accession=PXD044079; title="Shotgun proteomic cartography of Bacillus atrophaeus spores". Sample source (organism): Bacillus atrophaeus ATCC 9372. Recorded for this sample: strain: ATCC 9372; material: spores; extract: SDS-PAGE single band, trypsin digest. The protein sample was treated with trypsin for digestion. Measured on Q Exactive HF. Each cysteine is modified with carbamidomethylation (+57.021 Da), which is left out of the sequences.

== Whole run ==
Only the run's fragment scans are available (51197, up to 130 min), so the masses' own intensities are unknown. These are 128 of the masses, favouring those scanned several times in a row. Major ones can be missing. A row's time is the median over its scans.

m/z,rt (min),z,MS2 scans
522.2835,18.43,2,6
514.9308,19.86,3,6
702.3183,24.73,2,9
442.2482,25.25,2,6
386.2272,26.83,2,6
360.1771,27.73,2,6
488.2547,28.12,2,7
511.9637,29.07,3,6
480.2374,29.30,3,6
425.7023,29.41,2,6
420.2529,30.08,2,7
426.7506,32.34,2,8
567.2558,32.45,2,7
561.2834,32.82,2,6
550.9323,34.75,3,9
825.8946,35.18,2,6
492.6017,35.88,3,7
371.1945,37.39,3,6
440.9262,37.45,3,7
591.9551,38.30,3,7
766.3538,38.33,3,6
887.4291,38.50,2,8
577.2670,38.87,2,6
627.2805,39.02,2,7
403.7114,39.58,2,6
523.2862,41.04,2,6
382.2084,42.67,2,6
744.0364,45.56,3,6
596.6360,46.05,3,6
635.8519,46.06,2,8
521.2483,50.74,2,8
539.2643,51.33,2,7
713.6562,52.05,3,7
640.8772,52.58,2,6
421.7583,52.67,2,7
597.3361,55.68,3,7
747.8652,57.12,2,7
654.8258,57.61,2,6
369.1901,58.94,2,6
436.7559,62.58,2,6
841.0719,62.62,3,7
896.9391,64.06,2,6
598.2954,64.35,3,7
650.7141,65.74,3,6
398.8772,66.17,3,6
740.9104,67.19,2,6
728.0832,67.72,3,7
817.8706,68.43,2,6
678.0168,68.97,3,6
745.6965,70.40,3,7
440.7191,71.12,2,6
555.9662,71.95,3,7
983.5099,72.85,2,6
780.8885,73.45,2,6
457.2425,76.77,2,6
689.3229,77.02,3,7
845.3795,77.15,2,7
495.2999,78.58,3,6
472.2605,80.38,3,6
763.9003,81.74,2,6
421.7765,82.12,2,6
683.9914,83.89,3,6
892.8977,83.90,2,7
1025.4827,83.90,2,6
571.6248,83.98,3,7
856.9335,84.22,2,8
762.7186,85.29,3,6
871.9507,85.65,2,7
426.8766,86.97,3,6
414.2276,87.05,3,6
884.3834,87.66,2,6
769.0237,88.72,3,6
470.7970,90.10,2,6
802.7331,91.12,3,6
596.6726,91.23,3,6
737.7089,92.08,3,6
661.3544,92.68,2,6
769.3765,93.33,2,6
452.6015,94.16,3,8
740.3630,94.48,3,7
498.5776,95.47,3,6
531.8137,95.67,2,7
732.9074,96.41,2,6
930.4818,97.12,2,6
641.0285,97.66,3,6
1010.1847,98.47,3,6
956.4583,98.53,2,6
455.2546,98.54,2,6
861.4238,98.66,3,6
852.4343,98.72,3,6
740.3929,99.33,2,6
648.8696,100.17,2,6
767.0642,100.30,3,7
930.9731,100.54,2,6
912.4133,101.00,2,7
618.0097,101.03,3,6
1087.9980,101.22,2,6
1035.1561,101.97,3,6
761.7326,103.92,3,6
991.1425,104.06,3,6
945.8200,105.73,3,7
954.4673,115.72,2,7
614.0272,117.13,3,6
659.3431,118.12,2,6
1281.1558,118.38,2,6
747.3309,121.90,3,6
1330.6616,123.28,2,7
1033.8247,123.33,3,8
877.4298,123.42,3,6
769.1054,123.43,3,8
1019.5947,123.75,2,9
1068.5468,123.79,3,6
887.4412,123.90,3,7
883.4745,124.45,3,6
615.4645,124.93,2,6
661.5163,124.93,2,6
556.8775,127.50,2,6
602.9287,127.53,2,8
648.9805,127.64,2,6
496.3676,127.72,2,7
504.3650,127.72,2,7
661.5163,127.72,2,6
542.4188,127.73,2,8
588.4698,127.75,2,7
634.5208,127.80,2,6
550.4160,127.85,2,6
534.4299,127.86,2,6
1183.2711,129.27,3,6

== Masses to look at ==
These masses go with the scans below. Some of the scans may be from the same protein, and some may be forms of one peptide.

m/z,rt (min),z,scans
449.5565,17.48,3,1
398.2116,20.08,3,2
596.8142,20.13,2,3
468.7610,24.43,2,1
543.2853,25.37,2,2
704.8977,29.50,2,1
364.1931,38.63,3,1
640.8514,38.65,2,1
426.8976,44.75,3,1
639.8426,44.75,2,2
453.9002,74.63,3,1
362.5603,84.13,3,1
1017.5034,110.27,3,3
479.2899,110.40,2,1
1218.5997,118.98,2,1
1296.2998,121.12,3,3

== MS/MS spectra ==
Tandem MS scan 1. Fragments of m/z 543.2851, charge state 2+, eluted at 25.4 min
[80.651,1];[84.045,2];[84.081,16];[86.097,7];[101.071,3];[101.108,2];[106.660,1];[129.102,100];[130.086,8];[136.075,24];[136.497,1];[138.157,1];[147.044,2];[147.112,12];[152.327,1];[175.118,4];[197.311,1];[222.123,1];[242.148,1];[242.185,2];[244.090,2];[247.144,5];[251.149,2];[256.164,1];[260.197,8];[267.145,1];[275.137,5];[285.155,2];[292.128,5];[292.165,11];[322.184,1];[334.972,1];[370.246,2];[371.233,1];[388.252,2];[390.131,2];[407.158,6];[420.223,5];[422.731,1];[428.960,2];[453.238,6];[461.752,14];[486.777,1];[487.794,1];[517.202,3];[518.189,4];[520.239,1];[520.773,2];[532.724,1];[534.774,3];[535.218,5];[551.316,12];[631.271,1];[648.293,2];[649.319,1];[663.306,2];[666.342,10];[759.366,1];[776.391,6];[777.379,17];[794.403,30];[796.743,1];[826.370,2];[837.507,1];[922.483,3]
Plausible peptides:
1. YKQDYQIK (99%)
From: Probable glycine dehydrogenase (decarboxylating) subunit 1 (gcvPA, A0ABN3ZAU8)
Identified fragments:
129.10 y1-H2O
794.40 y6
136.08 imm. Y
777.38 y6-NH3
84.08 imm. K-NH3
461.75 y7++
147.11 y1
551.32 y4
292.17 b2
666.34 y5
260.20 y2
130.09 y1-NH3
86.10 imm. L/I
407.16 int. QDY
776.39 y6-H2O
453.24 y7-NH3++
275.14 b2-NH3
292.13 int. YQ
420.22 b3
101.07 imm. Q
534.77 precursor-NH3++
244.09 int. QD
242.19 y2-H2O
826.37 b6
388.25 y3
101.11 imm. K
370.25 y3-H2O
84.05 imm. Q-NH3
520.24 int. DYQI
242.15 int. QI
649.32 y5-NH3

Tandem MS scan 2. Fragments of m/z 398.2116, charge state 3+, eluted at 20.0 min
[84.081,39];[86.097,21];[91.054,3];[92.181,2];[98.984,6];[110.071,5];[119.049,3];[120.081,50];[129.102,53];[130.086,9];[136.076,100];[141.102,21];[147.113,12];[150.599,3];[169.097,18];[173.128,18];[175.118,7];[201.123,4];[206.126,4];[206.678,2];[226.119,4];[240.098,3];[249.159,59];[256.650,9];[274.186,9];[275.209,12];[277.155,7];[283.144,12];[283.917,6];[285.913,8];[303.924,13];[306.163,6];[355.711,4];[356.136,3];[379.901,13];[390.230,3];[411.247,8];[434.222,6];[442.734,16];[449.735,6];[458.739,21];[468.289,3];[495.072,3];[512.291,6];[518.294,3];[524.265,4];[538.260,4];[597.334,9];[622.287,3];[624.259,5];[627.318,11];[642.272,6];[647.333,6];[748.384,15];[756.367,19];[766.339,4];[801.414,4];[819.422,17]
Plausible peptides:
1. YLPATEQDKK (99%)
From: Probable glycine dehydrogenase (decarboxylating) subunit 1 (gcvPA, A0ABN3ZAU8)
Identified fragments:
136.08 imm. Y
249.16 a2
129.10 y1-H2O
84.08 imm. K-NH3
458.74 y8++
86.10 imm. L/I
141.10 int. PA-CO
169.10 int. PA
819.42 y7
748.38 y6
275.21 y2
147.11 y1
130.09 y1-NH3
277.16 b2
449.74 y8-H2O++
642.27 int. PATEQD
647.33 y5
306.16 y8+++
801.41 y7-H2O
518.29 y4
Further peaks fit a co-eluting peptide: FYKEDTHVR, 3+, precursor 398.87. Ions: y1 175.12, y2 274.19, y3 411.25, y4 512.29, y5 627.32, y6 756.37

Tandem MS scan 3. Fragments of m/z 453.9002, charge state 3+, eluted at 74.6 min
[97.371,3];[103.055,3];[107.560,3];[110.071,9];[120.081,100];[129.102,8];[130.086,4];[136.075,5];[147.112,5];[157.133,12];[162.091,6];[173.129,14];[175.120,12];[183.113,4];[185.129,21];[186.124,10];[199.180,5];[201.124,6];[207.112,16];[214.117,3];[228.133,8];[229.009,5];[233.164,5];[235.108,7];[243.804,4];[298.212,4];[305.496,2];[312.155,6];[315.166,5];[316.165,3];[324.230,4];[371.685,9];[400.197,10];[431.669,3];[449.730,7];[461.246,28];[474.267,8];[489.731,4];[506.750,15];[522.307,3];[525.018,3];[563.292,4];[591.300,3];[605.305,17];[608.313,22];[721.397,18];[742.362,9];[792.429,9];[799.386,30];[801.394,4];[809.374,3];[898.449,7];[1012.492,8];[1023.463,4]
Plausible peptides:
1. FSINVGHMEVAR (99%)
From: L-serine deaminase (BATR1942_05720, A0ABM5LW58)
Identified fragments:
120.08 imm. F
799.39 y7
605.31 y5
207.11 a2
506.75 y9++
173.13 int. SI-CO
175.12 y1
400.20 y7++
186.12 int. NV-CO
371.69 y6++
742.36 y6
110.07 imm. H
228.13 int. IN
474.27 y4
1012.49 y9
449.73 y8++
235.11 b2
898.45 y8
201.12 int. SI
315.17 int. SIN
563.29 y10++
183.11 int. SI-H2O
214.12 int. NV

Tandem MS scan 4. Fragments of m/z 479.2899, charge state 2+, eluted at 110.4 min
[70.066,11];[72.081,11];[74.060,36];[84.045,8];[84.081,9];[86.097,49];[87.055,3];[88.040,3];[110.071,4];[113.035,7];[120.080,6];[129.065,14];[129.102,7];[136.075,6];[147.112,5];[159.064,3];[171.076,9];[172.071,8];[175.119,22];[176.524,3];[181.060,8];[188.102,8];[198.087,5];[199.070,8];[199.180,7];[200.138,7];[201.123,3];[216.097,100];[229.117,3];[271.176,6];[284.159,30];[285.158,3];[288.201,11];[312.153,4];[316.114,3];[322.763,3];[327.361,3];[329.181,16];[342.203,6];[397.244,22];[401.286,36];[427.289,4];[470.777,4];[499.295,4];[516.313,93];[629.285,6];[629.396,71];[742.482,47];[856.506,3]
Plausible peptides:
1. TNLLDILR (99%)
From: isochorismatase (BATR1942_13805, A0ABM5M0K0)
Identified fragments:
216.10 b2
516.31 y4
629.40 y5
86.10 imm. L/I
742.48 y6
74.06 a1
401.29 y3
175.12 y1
329.18 b3
288.20 y2
188.10 a2
199.07 b2-NH3
342.20 int. LLD
271.18 y2-NH3
198.09 b2-H2O
312.15 b3-NH3
470.78 precursor-NH3++
229.12 int. LD
201.12 int. LD-CO
87.06 imm. N
88.04 imm. D

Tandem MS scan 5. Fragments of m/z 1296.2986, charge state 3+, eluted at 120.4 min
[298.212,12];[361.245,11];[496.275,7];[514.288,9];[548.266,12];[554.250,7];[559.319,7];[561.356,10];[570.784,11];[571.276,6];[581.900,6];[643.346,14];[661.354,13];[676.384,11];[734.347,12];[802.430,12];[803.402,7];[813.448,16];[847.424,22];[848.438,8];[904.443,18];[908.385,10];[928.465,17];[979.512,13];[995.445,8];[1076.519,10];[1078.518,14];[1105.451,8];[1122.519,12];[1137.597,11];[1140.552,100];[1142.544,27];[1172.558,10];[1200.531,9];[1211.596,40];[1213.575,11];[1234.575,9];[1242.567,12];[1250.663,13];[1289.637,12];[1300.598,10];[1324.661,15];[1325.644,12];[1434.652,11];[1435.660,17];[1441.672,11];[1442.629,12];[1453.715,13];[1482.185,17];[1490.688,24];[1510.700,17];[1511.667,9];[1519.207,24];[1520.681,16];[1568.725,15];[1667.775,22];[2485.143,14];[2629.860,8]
Plausible peptides:
1. ALLTDFWGPGLNDGPYEQEIVDELAPDDHDTVLTK at M+3 (90%)
From: isochorismatase (BATR1942_13805, A0ABM5M0K0)
Identified fragments:
1140.55 y10
1211.60 y11
1519.21 y28++
1490.69 y27++
847.42 b7
904.44 b8
1482.19 y27-NH3++
1510.70 y28-NH3++
928.47 y8
813.45 y7
1324.66 y12
1568.73 y14
643.35 b6-H2O
661.35 b6
1453.72 y13
298.21 b3
1289.64 precursor-NH3+++
676.38 y6
570.78 y10++
361.25 y3
561.36 y5
514.29 b5
496.28 b5-H2O

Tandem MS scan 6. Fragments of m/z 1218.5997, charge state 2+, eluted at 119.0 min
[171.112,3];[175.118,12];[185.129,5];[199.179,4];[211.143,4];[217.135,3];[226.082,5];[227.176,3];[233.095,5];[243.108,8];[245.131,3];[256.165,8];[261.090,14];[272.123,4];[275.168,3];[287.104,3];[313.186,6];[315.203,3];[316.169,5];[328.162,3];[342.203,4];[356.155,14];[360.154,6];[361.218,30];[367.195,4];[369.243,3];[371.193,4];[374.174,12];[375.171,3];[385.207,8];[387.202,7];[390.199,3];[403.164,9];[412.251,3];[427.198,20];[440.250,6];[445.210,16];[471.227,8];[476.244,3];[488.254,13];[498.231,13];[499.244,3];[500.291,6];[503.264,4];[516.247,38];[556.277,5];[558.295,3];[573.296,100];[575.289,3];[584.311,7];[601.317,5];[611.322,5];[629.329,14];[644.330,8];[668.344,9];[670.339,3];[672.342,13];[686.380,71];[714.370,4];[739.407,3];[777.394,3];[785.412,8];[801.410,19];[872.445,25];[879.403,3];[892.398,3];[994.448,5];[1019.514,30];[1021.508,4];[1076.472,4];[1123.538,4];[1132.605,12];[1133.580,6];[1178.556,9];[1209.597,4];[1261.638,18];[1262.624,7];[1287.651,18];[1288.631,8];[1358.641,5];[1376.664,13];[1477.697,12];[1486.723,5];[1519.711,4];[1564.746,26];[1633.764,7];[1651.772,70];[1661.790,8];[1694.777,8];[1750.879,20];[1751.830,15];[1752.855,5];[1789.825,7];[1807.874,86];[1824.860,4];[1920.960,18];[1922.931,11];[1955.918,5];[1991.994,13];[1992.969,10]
Plausible peptides:
1. EMLAAIGVSSTDELFADIPDSVR (99%)
From: Probable glycine dehydrogenase (decarboxylating) subunit 1 (gcvPA, A0ABN3ZAU8)
Identified fragments:
573.30 y5
1807.87 y17
686.38 y6
1651.77 y15
516.25 b5
361.22 y3
1019.51 y9
1564.75 b15
872.45 b9
427.20 b4-H2O
801.41 y7
1261.64 y11
1920.96 y18
445.21 b4
629.33 b6
261.09 b2
1991.99 y19
1376.66 y12
498.23 b5-H2O
488.25 a5
175.12 y1
1132.61 y10
374.17 b3
1477.70 y13
668.34 b7-H2O
785.41 b8
256.17 int. LAA
1633.76 y15-H2O
387.20 int. MLAA
313.19 int. AAIG
1358.64 y12-H2O
611.32 b6-H2O
233.10 a2
185.13 int. LA
316.17 int. MLA
556.28 y5-NH3
211.14 int. IP
1209.60 precursor-H2O++
245.13 int. ML
171.11 int. IG
217.14 int. ML-CO
476.24 y4
390.20 int. ELF

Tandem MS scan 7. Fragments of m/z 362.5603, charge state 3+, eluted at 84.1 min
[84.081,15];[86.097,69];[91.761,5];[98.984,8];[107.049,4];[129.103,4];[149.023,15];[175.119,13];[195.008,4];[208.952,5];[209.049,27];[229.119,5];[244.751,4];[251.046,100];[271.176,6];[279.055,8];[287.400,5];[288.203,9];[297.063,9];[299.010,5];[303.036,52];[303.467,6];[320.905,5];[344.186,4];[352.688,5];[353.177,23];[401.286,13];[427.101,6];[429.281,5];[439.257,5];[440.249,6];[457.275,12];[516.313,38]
Compared with scan 4, this peptide measures about 128.09 Da heavier. The peaks in common include scan 4's y1, y2, y3 and y4. Shifted by that mass: scan 4's b3 to 457.28 (b4 here).
Plausible peptides:
1. KTNLLDILR (99%)
From: isochorismatase (BATR1942_13805, A0ABM5M0K0)
Identified fragments:
86.10 imm. L/I
516.31 y4
84.08 imm. K-NH3
175.12 y1
401.29 y3
457.28 b4
288.20 y2
271.18 y2-NH3
440.25 b4-NH3
429.28 a4

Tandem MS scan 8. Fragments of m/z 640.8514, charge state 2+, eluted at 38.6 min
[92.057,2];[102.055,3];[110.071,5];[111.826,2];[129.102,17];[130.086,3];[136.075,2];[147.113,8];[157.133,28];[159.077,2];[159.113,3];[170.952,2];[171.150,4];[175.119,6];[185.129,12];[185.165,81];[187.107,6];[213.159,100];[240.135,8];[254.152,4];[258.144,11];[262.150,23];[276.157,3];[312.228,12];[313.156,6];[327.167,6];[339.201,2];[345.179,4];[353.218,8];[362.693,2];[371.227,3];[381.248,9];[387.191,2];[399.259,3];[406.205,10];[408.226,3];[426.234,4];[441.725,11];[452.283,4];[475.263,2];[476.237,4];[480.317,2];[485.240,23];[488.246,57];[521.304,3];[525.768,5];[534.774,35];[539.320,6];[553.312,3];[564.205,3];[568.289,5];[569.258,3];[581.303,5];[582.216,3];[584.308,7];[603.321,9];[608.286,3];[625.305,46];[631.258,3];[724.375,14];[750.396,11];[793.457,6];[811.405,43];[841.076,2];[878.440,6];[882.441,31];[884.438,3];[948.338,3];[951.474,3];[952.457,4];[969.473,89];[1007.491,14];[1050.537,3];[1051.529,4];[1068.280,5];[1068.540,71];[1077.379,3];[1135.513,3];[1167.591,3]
Plausible peptides:
1. IVVSASVHPESR (99%)
From: Probable glycine dehydrogenase (decarboxylating) subunit 1 (gcvPA, A0ABN3ZAU8)
Identified fragments:
213.16 b2
969.47 y9
185.17 a2
1068.54 y10
488.25 y4
625.31 y5
811.41 y7
534.77 y10++
882.44 y8
485.24 y9++
262.15 y2
724.38 y6
312.23 b3
441.73 y8++
258.14 int. VSA
406.21 y7++
381.25 b4-H2O
240.14 int. VSA-H2O
584.31 y11++
539.32 b6-H2O
187.11 int. VS
175.12 y1
793.46 b8
525.77 y10-H2O++
110.07 imm. H
452.28 b5-H2O
476.24 y9-H2O++
345.18 int. VSAS
399.26 b4
1050.54 y10-H2O
102.06 imm. E
159.11 int. VS-CO
159.08 int. SA
362.69 y6++
Further peaks fit a co-eluting peptide: FKEQFGAAATGR, 2+, precursor 641.83. Ions: y5 475.26, y7 603.32, y9 878.44, y10 1007.49

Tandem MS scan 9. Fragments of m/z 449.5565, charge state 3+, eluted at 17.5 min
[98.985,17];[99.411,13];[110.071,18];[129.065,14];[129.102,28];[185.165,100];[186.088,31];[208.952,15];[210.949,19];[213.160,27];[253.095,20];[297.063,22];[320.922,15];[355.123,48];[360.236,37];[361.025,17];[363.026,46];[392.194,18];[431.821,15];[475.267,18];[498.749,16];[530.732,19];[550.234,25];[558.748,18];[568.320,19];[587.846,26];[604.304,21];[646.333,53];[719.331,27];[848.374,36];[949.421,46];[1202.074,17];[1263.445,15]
Plausible peptides:
1. LVGQTEDEN[Deamidated]GKR (99%)
From: Probable glycine dehydrogenase (decarboxylating) subunit 1 (gcvPA, A0ABN3ZAU8)
Identified fragments:
185.17 a2
949.42 y8
360.24 y3
848.37 y7
213.16 b2
719.33 y6
604.30 y5
530.73 y9-NH3++
558.75 y10-H2O++
475.27 y4

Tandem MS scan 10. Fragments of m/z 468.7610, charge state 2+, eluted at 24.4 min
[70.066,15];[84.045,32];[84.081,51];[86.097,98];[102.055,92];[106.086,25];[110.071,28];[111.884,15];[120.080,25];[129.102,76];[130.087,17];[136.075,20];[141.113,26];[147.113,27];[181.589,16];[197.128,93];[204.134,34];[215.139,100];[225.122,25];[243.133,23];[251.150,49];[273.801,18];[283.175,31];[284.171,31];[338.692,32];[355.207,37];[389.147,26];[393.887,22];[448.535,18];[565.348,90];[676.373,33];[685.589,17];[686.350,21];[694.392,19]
Plausible peptides:
1. EIEPIAHK (99%)
From: Probable glycine dehydrogenase (decarboxylating) subunit 1 (gcvPA, A0ABN3ZAU8)
Identified fragments:
215.14 a2
86.10 imm. L/I
102.06 a1
565.35 y5
129.10 y1-H2O
84.08 imm. K-NH3
355.21 y3
676.37 y6-H2O
338.69 y6-H2O++
84.05 imm. E-H2O
284.17 y2
283.18 y5++
110.07 imm. H
147.11 y1
225.12 b2-H2O
243.13 b2
694.39 y6
130.09 y1-NH3
70.07 imm. P

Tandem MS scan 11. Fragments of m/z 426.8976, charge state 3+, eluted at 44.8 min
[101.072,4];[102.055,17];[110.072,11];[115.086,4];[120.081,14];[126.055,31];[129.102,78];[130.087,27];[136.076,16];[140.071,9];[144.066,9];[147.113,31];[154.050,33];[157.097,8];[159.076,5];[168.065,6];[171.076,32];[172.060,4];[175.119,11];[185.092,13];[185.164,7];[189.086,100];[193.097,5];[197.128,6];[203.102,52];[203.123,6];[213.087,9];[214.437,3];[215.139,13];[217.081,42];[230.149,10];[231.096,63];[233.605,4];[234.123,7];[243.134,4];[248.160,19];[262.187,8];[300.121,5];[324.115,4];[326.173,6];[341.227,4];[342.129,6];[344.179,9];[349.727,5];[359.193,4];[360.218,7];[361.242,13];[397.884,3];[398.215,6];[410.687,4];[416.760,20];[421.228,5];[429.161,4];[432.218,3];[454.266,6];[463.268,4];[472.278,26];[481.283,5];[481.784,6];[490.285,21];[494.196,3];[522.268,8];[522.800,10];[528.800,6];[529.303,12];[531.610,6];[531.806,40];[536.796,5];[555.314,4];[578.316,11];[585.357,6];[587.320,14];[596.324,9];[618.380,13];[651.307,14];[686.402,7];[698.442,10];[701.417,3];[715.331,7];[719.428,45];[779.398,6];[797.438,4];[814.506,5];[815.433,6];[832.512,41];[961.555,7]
Plausible peptides:
1. SETELTKELTK (99%)
From: Probable glycine dehydrogenase (decarboxylating) subunit 1 (gcvPA, A0ABN3ZAU8)
Identified fragments:
189.09 a2
129.10 y1-H2O
231.10 int. ET
203.10 int. ET-CO
719.43 y6
217.08 b2
832.51 y7
531.81 y9++
147.11 y1
130.09 y1-NH3
472.28 y4-H2O
490.29 y4
416.76 y7++
248.16 y2
102.06 imm. E
587.32 y10-H2O++
618.38 y5
215.14 int. LT
361.24 y3
522.80 y9-H2O++
230.15 y2-H2O
213.09 int. ET-H2O
344.18 int. TEL
596.32 y10++
961.56 y8
360.22 y6++
197.13 int. LT-H2O
481.78 y8++ 13C
326.17 int. TEL-H2O
300.12 b3-H2O
814.51 y7-H2O
481.28 y8++
359.19 int. TKE
243.13 int. EL
429.16 b4-H2O
701.42 y6-H2O
397.88 y10+++

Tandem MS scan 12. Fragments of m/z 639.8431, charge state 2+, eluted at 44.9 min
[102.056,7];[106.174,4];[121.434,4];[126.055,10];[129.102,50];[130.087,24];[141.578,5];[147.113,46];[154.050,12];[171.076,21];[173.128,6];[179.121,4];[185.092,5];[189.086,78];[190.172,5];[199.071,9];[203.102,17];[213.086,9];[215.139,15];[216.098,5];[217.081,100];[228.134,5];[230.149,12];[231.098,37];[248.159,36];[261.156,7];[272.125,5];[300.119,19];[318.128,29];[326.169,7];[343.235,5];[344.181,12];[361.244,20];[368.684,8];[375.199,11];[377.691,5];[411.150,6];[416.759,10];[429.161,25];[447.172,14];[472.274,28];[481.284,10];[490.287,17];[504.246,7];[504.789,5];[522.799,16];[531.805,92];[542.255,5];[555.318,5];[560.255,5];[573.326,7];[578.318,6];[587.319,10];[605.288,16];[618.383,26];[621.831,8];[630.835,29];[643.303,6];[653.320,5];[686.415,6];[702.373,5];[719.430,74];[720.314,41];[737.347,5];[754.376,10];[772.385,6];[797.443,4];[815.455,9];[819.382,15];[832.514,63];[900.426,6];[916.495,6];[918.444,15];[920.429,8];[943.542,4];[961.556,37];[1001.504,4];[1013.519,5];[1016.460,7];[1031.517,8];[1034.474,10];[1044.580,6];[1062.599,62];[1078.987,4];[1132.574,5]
The same neutral mass as scan 11, in a different charge state and at about the same time. Recurring here: that scan's y4, y5, y6, y7, y7++, y8, y8++ and y9++.
Plausible peptides:
1. SETELTKELTK (99%)
From: Probable glycine dehydrogenase (decarboxylating) subunit 1 (gcvPA, A0ABN3ZAU8)
Identified fragments:
217.08 b2
531.81 y9++
189.09 a2
719.43 y6
832.51 y7
1062.60 y9
129.10 y1-H2O
147.11 y1
231.10 int. ET
961.56 y8
248.16 y2
630.84 precursor-H2O++
318.13 b3
472.27 y4-H2O
618.38 y5
429.16 b4-H2O
130.09 y1-NH3
361.24 y3
300.12 b3-H2O
490.29 y4
203.10 int. ET-CO
522.80 y9-H2O++
215.14 int. LT
918.44 b8
447.17 b4
230.15 y2-H2O
344.18 int. TEL
416.76 y7++
587.32 y10-H2O++
481.28 y8++
213.09 int. ET-H2O
199.07 b2-H2O
1031.52 b9
102.06 imm. E
326.17 int. TEL-H2O
900.43 b8-H2O
1132.57 b10
343.24 y3-H2O
560.26 b5
1013.52 b9-H2O
943.54 y8-H2O

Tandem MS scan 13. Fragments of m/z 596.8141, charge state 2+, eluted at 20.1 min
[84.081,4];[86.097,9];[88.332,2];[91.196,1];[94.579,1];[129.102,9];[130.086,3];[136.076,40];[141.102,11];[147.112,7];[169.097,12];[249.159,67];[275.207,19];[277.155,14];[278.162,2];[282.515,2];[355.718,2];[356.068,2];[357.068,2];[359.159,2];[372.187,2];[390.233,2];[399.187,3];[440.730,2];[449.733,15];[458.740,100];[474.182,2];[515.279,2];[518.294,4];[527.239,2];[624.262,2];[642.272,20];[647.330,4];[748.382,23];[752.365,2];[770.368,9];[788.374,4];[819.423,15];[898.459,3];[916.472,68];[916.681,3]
Same neutral mass as scan 2, in a different charge state and at about the same time. Recurring here: that scan's b2, y1, y2, y4, y5, y6, y7 and y8++.
Plausible peptides:
1. YLPATEQDKK (99%)
From: Probable glycine dehydrogenase (decarboxylating) subunit 1 (gcvPA, A0ABN3ZAU8)
Identified fragments:
458.74 y8++
916.47 y8
249.16 a2
136.08 imm. Y
748.38 y6
642.27 int. PATEQD
275.21 y2
449.73 y8-H2O++
819.42 y7
277.16 b2
169.10 int. PA
141.10 int. PA-CO
129.10 y1-H2O
86.10 imm. L/I
147.11 y1
647.33 y5
84.08 imm. K-NH3
518.29 y4
130.09 y1-NH3
898.46 y8-H2O
399.19 int. PATE
474.18 int. TEQD
372.19 int. QDK
390.23 y3
515.28 y9++

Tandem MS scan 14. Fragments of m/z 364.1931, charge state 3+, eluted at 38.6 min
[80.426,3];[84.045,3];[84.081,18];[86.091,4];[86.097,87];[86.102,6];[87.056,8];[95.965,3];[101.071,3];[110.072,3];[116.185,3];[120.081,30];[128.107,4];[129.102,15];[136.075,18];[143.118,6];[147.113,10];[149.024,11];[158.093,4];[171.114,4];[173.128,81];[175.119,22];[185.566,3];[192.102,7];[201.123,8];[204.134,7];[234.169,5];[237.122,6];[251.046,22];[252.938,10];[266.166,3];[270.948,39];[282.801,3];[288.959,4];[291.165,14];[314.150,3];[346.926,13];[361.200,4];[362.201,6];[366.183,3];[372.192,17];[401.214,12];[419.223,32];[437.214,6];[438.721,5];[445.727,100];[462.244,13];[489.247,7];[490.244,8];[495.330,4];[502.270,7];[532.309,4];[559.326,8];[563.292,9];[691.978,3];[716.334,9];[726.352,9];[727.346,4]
Plausible peptides:
1. SLFGREPER (99%)
From: L-serine deaminase (BATR1942_05720, A0ABM5LW58)
Identified fragments:
445.73 y7++
86.10 imm. L/I
173.13 a2
120.08 imm. F
175.12 y1
372.19 y6++
401.21 y3
726.35 y6-NH3
201.12 b2
490.24 int. FGRE
502.27 y8++
437.21 y7-NH3++
361.20 int. FGR
158.09 y1-NH3
84.05 imm. E-H2O
Further peaks fit a co-eluting peptide: M[Oxidation]KIGIIGASGK, 3+, precursor 364.21. Ions: y1 147.11, y2 204.13, y3 291.17, y4 362.20, y5 419.22, y6 532.31, b5 559.33

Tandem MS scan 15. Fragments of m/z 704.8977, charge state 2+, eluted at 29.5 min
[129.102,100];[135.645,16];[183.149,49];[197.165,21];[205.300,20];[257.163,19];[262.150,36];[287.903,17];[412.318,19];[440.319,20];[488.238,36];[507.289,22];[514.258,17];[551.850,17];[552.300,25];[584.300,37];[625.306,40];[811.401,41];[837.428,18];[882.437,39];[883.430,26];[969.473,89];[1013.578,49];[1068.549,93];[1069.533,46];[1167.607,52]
Against scan 8, the neutral mass is about 128.09 Da heavier. The peaks in common include that scan's y2, y4, y5, y7, y8, y9, y10 and y11++. Shifted by that mass: scan 8's b3 to 440.32 (b4 here).
Plausible peptides:
1. KIVVSASVHPESR (99%)
From: Probable glycine dehydrogenase (decarboxylating) subunit 1 (gcvPA, A0ABN3ZAU8)
Identified fragments:
1068.55 y10
969.47 y9
1167.61 y11
811.40 y7
625.31 y5
882.44 y8
584.30 y11++
262.15 y2
488.24 y4
440.32 b4

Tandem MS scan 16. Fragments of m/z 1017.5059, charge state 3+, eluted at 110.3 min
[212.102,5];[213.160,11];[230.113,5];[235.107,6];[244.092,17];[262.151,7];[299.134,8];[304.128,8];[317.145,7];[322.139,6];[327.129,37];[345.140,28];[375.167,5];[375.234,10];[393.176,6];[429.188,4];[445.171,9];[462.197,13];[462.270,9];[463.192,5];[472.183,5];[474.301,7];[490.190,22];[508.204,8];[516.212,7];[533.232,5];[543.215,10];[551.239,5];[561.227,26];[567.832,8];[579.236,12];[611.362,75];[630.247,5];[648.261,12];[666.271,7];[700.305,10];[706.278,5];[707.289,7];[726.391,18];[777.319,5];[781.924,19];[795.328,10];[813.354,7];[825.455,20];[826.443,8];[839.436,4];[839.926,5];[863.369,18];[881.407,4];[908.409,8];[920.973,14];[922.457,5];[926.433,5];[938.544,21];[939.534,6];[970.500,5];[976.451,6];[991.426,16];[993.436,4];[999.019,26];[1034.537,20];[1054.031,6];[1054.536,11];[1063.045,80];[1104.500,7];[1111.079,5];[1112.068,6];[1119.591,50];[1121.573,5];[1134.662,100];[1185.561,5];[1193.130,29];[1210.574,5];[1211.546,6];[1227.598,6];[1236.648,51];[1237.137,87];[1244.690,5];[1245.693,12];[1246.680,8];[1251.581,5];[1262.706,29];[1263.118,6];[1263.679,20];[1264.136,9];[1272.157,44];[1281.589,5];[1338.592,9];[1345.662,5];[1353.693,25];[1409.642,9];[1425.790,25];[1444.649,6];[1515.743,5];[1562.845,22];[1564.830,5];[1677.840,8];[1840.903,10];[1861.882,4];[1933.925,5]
Plausible peptides:
1. DAGTYASFLGAGVYDHYQPVIVDHVISR (99%)
From: Probable glycine dehydrogenase (decarboxylating) subunit 1 (gcvPA, A0ABN3ZAU8)
Identified fragments:
1134.66 y10
1063.05 y19++
611.36 y5
1236.65 y22++
1119.59 y20++
1272.16 y23++
327.13 b4-H2O
1193.13 y21++
1262.71 y11
345.14 b4
561.23 b6-H2O
999.02 y17++
1353.69 y24++
1425.79 y12
1562.85 y13
490.19 b5-H2O
938.54 y8
825.46 y7
1034.54 y18++
781.92 y13++
726.39 y6
244.09 b3
920.97 y15++
1245.69 y11-NH3
579.24 b6
648.26 b7-H2O
1054.54 y19-NH3++
213.16 int. VI
375.23 y3
1840.90 y15
795.33 b8-H2O
908.41 b9-H2O
508.20 b5
304.13 int. GTY-H2O
567.83 y10++
1677.84 y14
813.35 b8
317.15 a4
262.15 y2
474.30 y4
666.27 b7
235.11 int. YA
1054.03 y19-H2O++
322.14 int. GTY
393.18 int. AGTY
1244.69 y11-H2O
1111.08 y20-NH3++
1210.57 b13
212.10 int. AGT-H2O
230.11 int. AGT
970.50 y16++
926.43 b9
839.44 y14++
429.19 int. HYQ

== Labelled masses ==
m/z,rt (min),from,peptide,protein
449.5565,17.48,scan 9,LVGQTEDEN[Deamidated]GKR,gcvPA
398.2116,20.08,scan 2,YLPATEQDKK,gcvPA
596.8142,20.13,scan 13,YLPATEQDKK,gcvPA
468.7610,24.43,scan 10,EIEPIAHK,gcvPA
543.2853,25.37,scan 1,YKQDYQIK,gcvPA
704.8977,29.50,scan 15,KIVVSASVHPESR,gcvPA
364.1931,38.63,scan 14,SLFGREPER,L-serine deaminase (A0ABM5LW58)
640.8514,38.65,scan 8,IVVSASVHPESR,gcvPA
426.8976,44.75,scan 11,SETELTKELTK,gcvPA
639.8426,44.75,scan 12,SETELTKELTK,gcvPA
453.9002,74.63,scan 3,FSINVGHMEVAR,L-serine deaminase (A0ABM5LW58)
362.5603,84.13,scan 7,KTNLLDILR,isochorismatase (A0ABM5M0K0)
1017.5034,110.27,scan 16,DAGTYASFLGAGVYDHYQPVIVDHVISR,gcvPA
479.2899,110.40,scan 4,TNLLDILR,isochorismatase (A0ABM5M0K0)
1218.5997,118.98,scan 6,EMLAAIGVSSTDELFADIPDSVR,gcvPA
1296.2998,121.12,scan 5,ALLTDFWGPGLNDGPYEQEIVDELAPDDHDTVLTK at M+3,isochorismatase (A0ABM5M0K0)

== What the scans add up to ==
- Scans 1, 2, 6, 8, 9, 10, 11, 12, 13, 15 and 16: 9 peptides of Probable glycine dehydrogenase (decarboxylating) subunit 1 (gcvPA, A0ABN3ZAU8). These scans cover residues 5-45, 49-59, 66-93, 157-169, 225-232 and 295-306 of its 448 residues.
- Scans 3 and 14: 2 peptides of L-serine deaminase (BATR1942_05720, A0ABM5LW58). These scans cover residues 34-42 and 170-181 of its 220 residues.
- Scans 4, 5 and 7: 3 peptides of isochorismatase (BATR1942_13805, A0ABM5M0K0). These scans cover residues 89-123 and 131-139 of its 311 residues.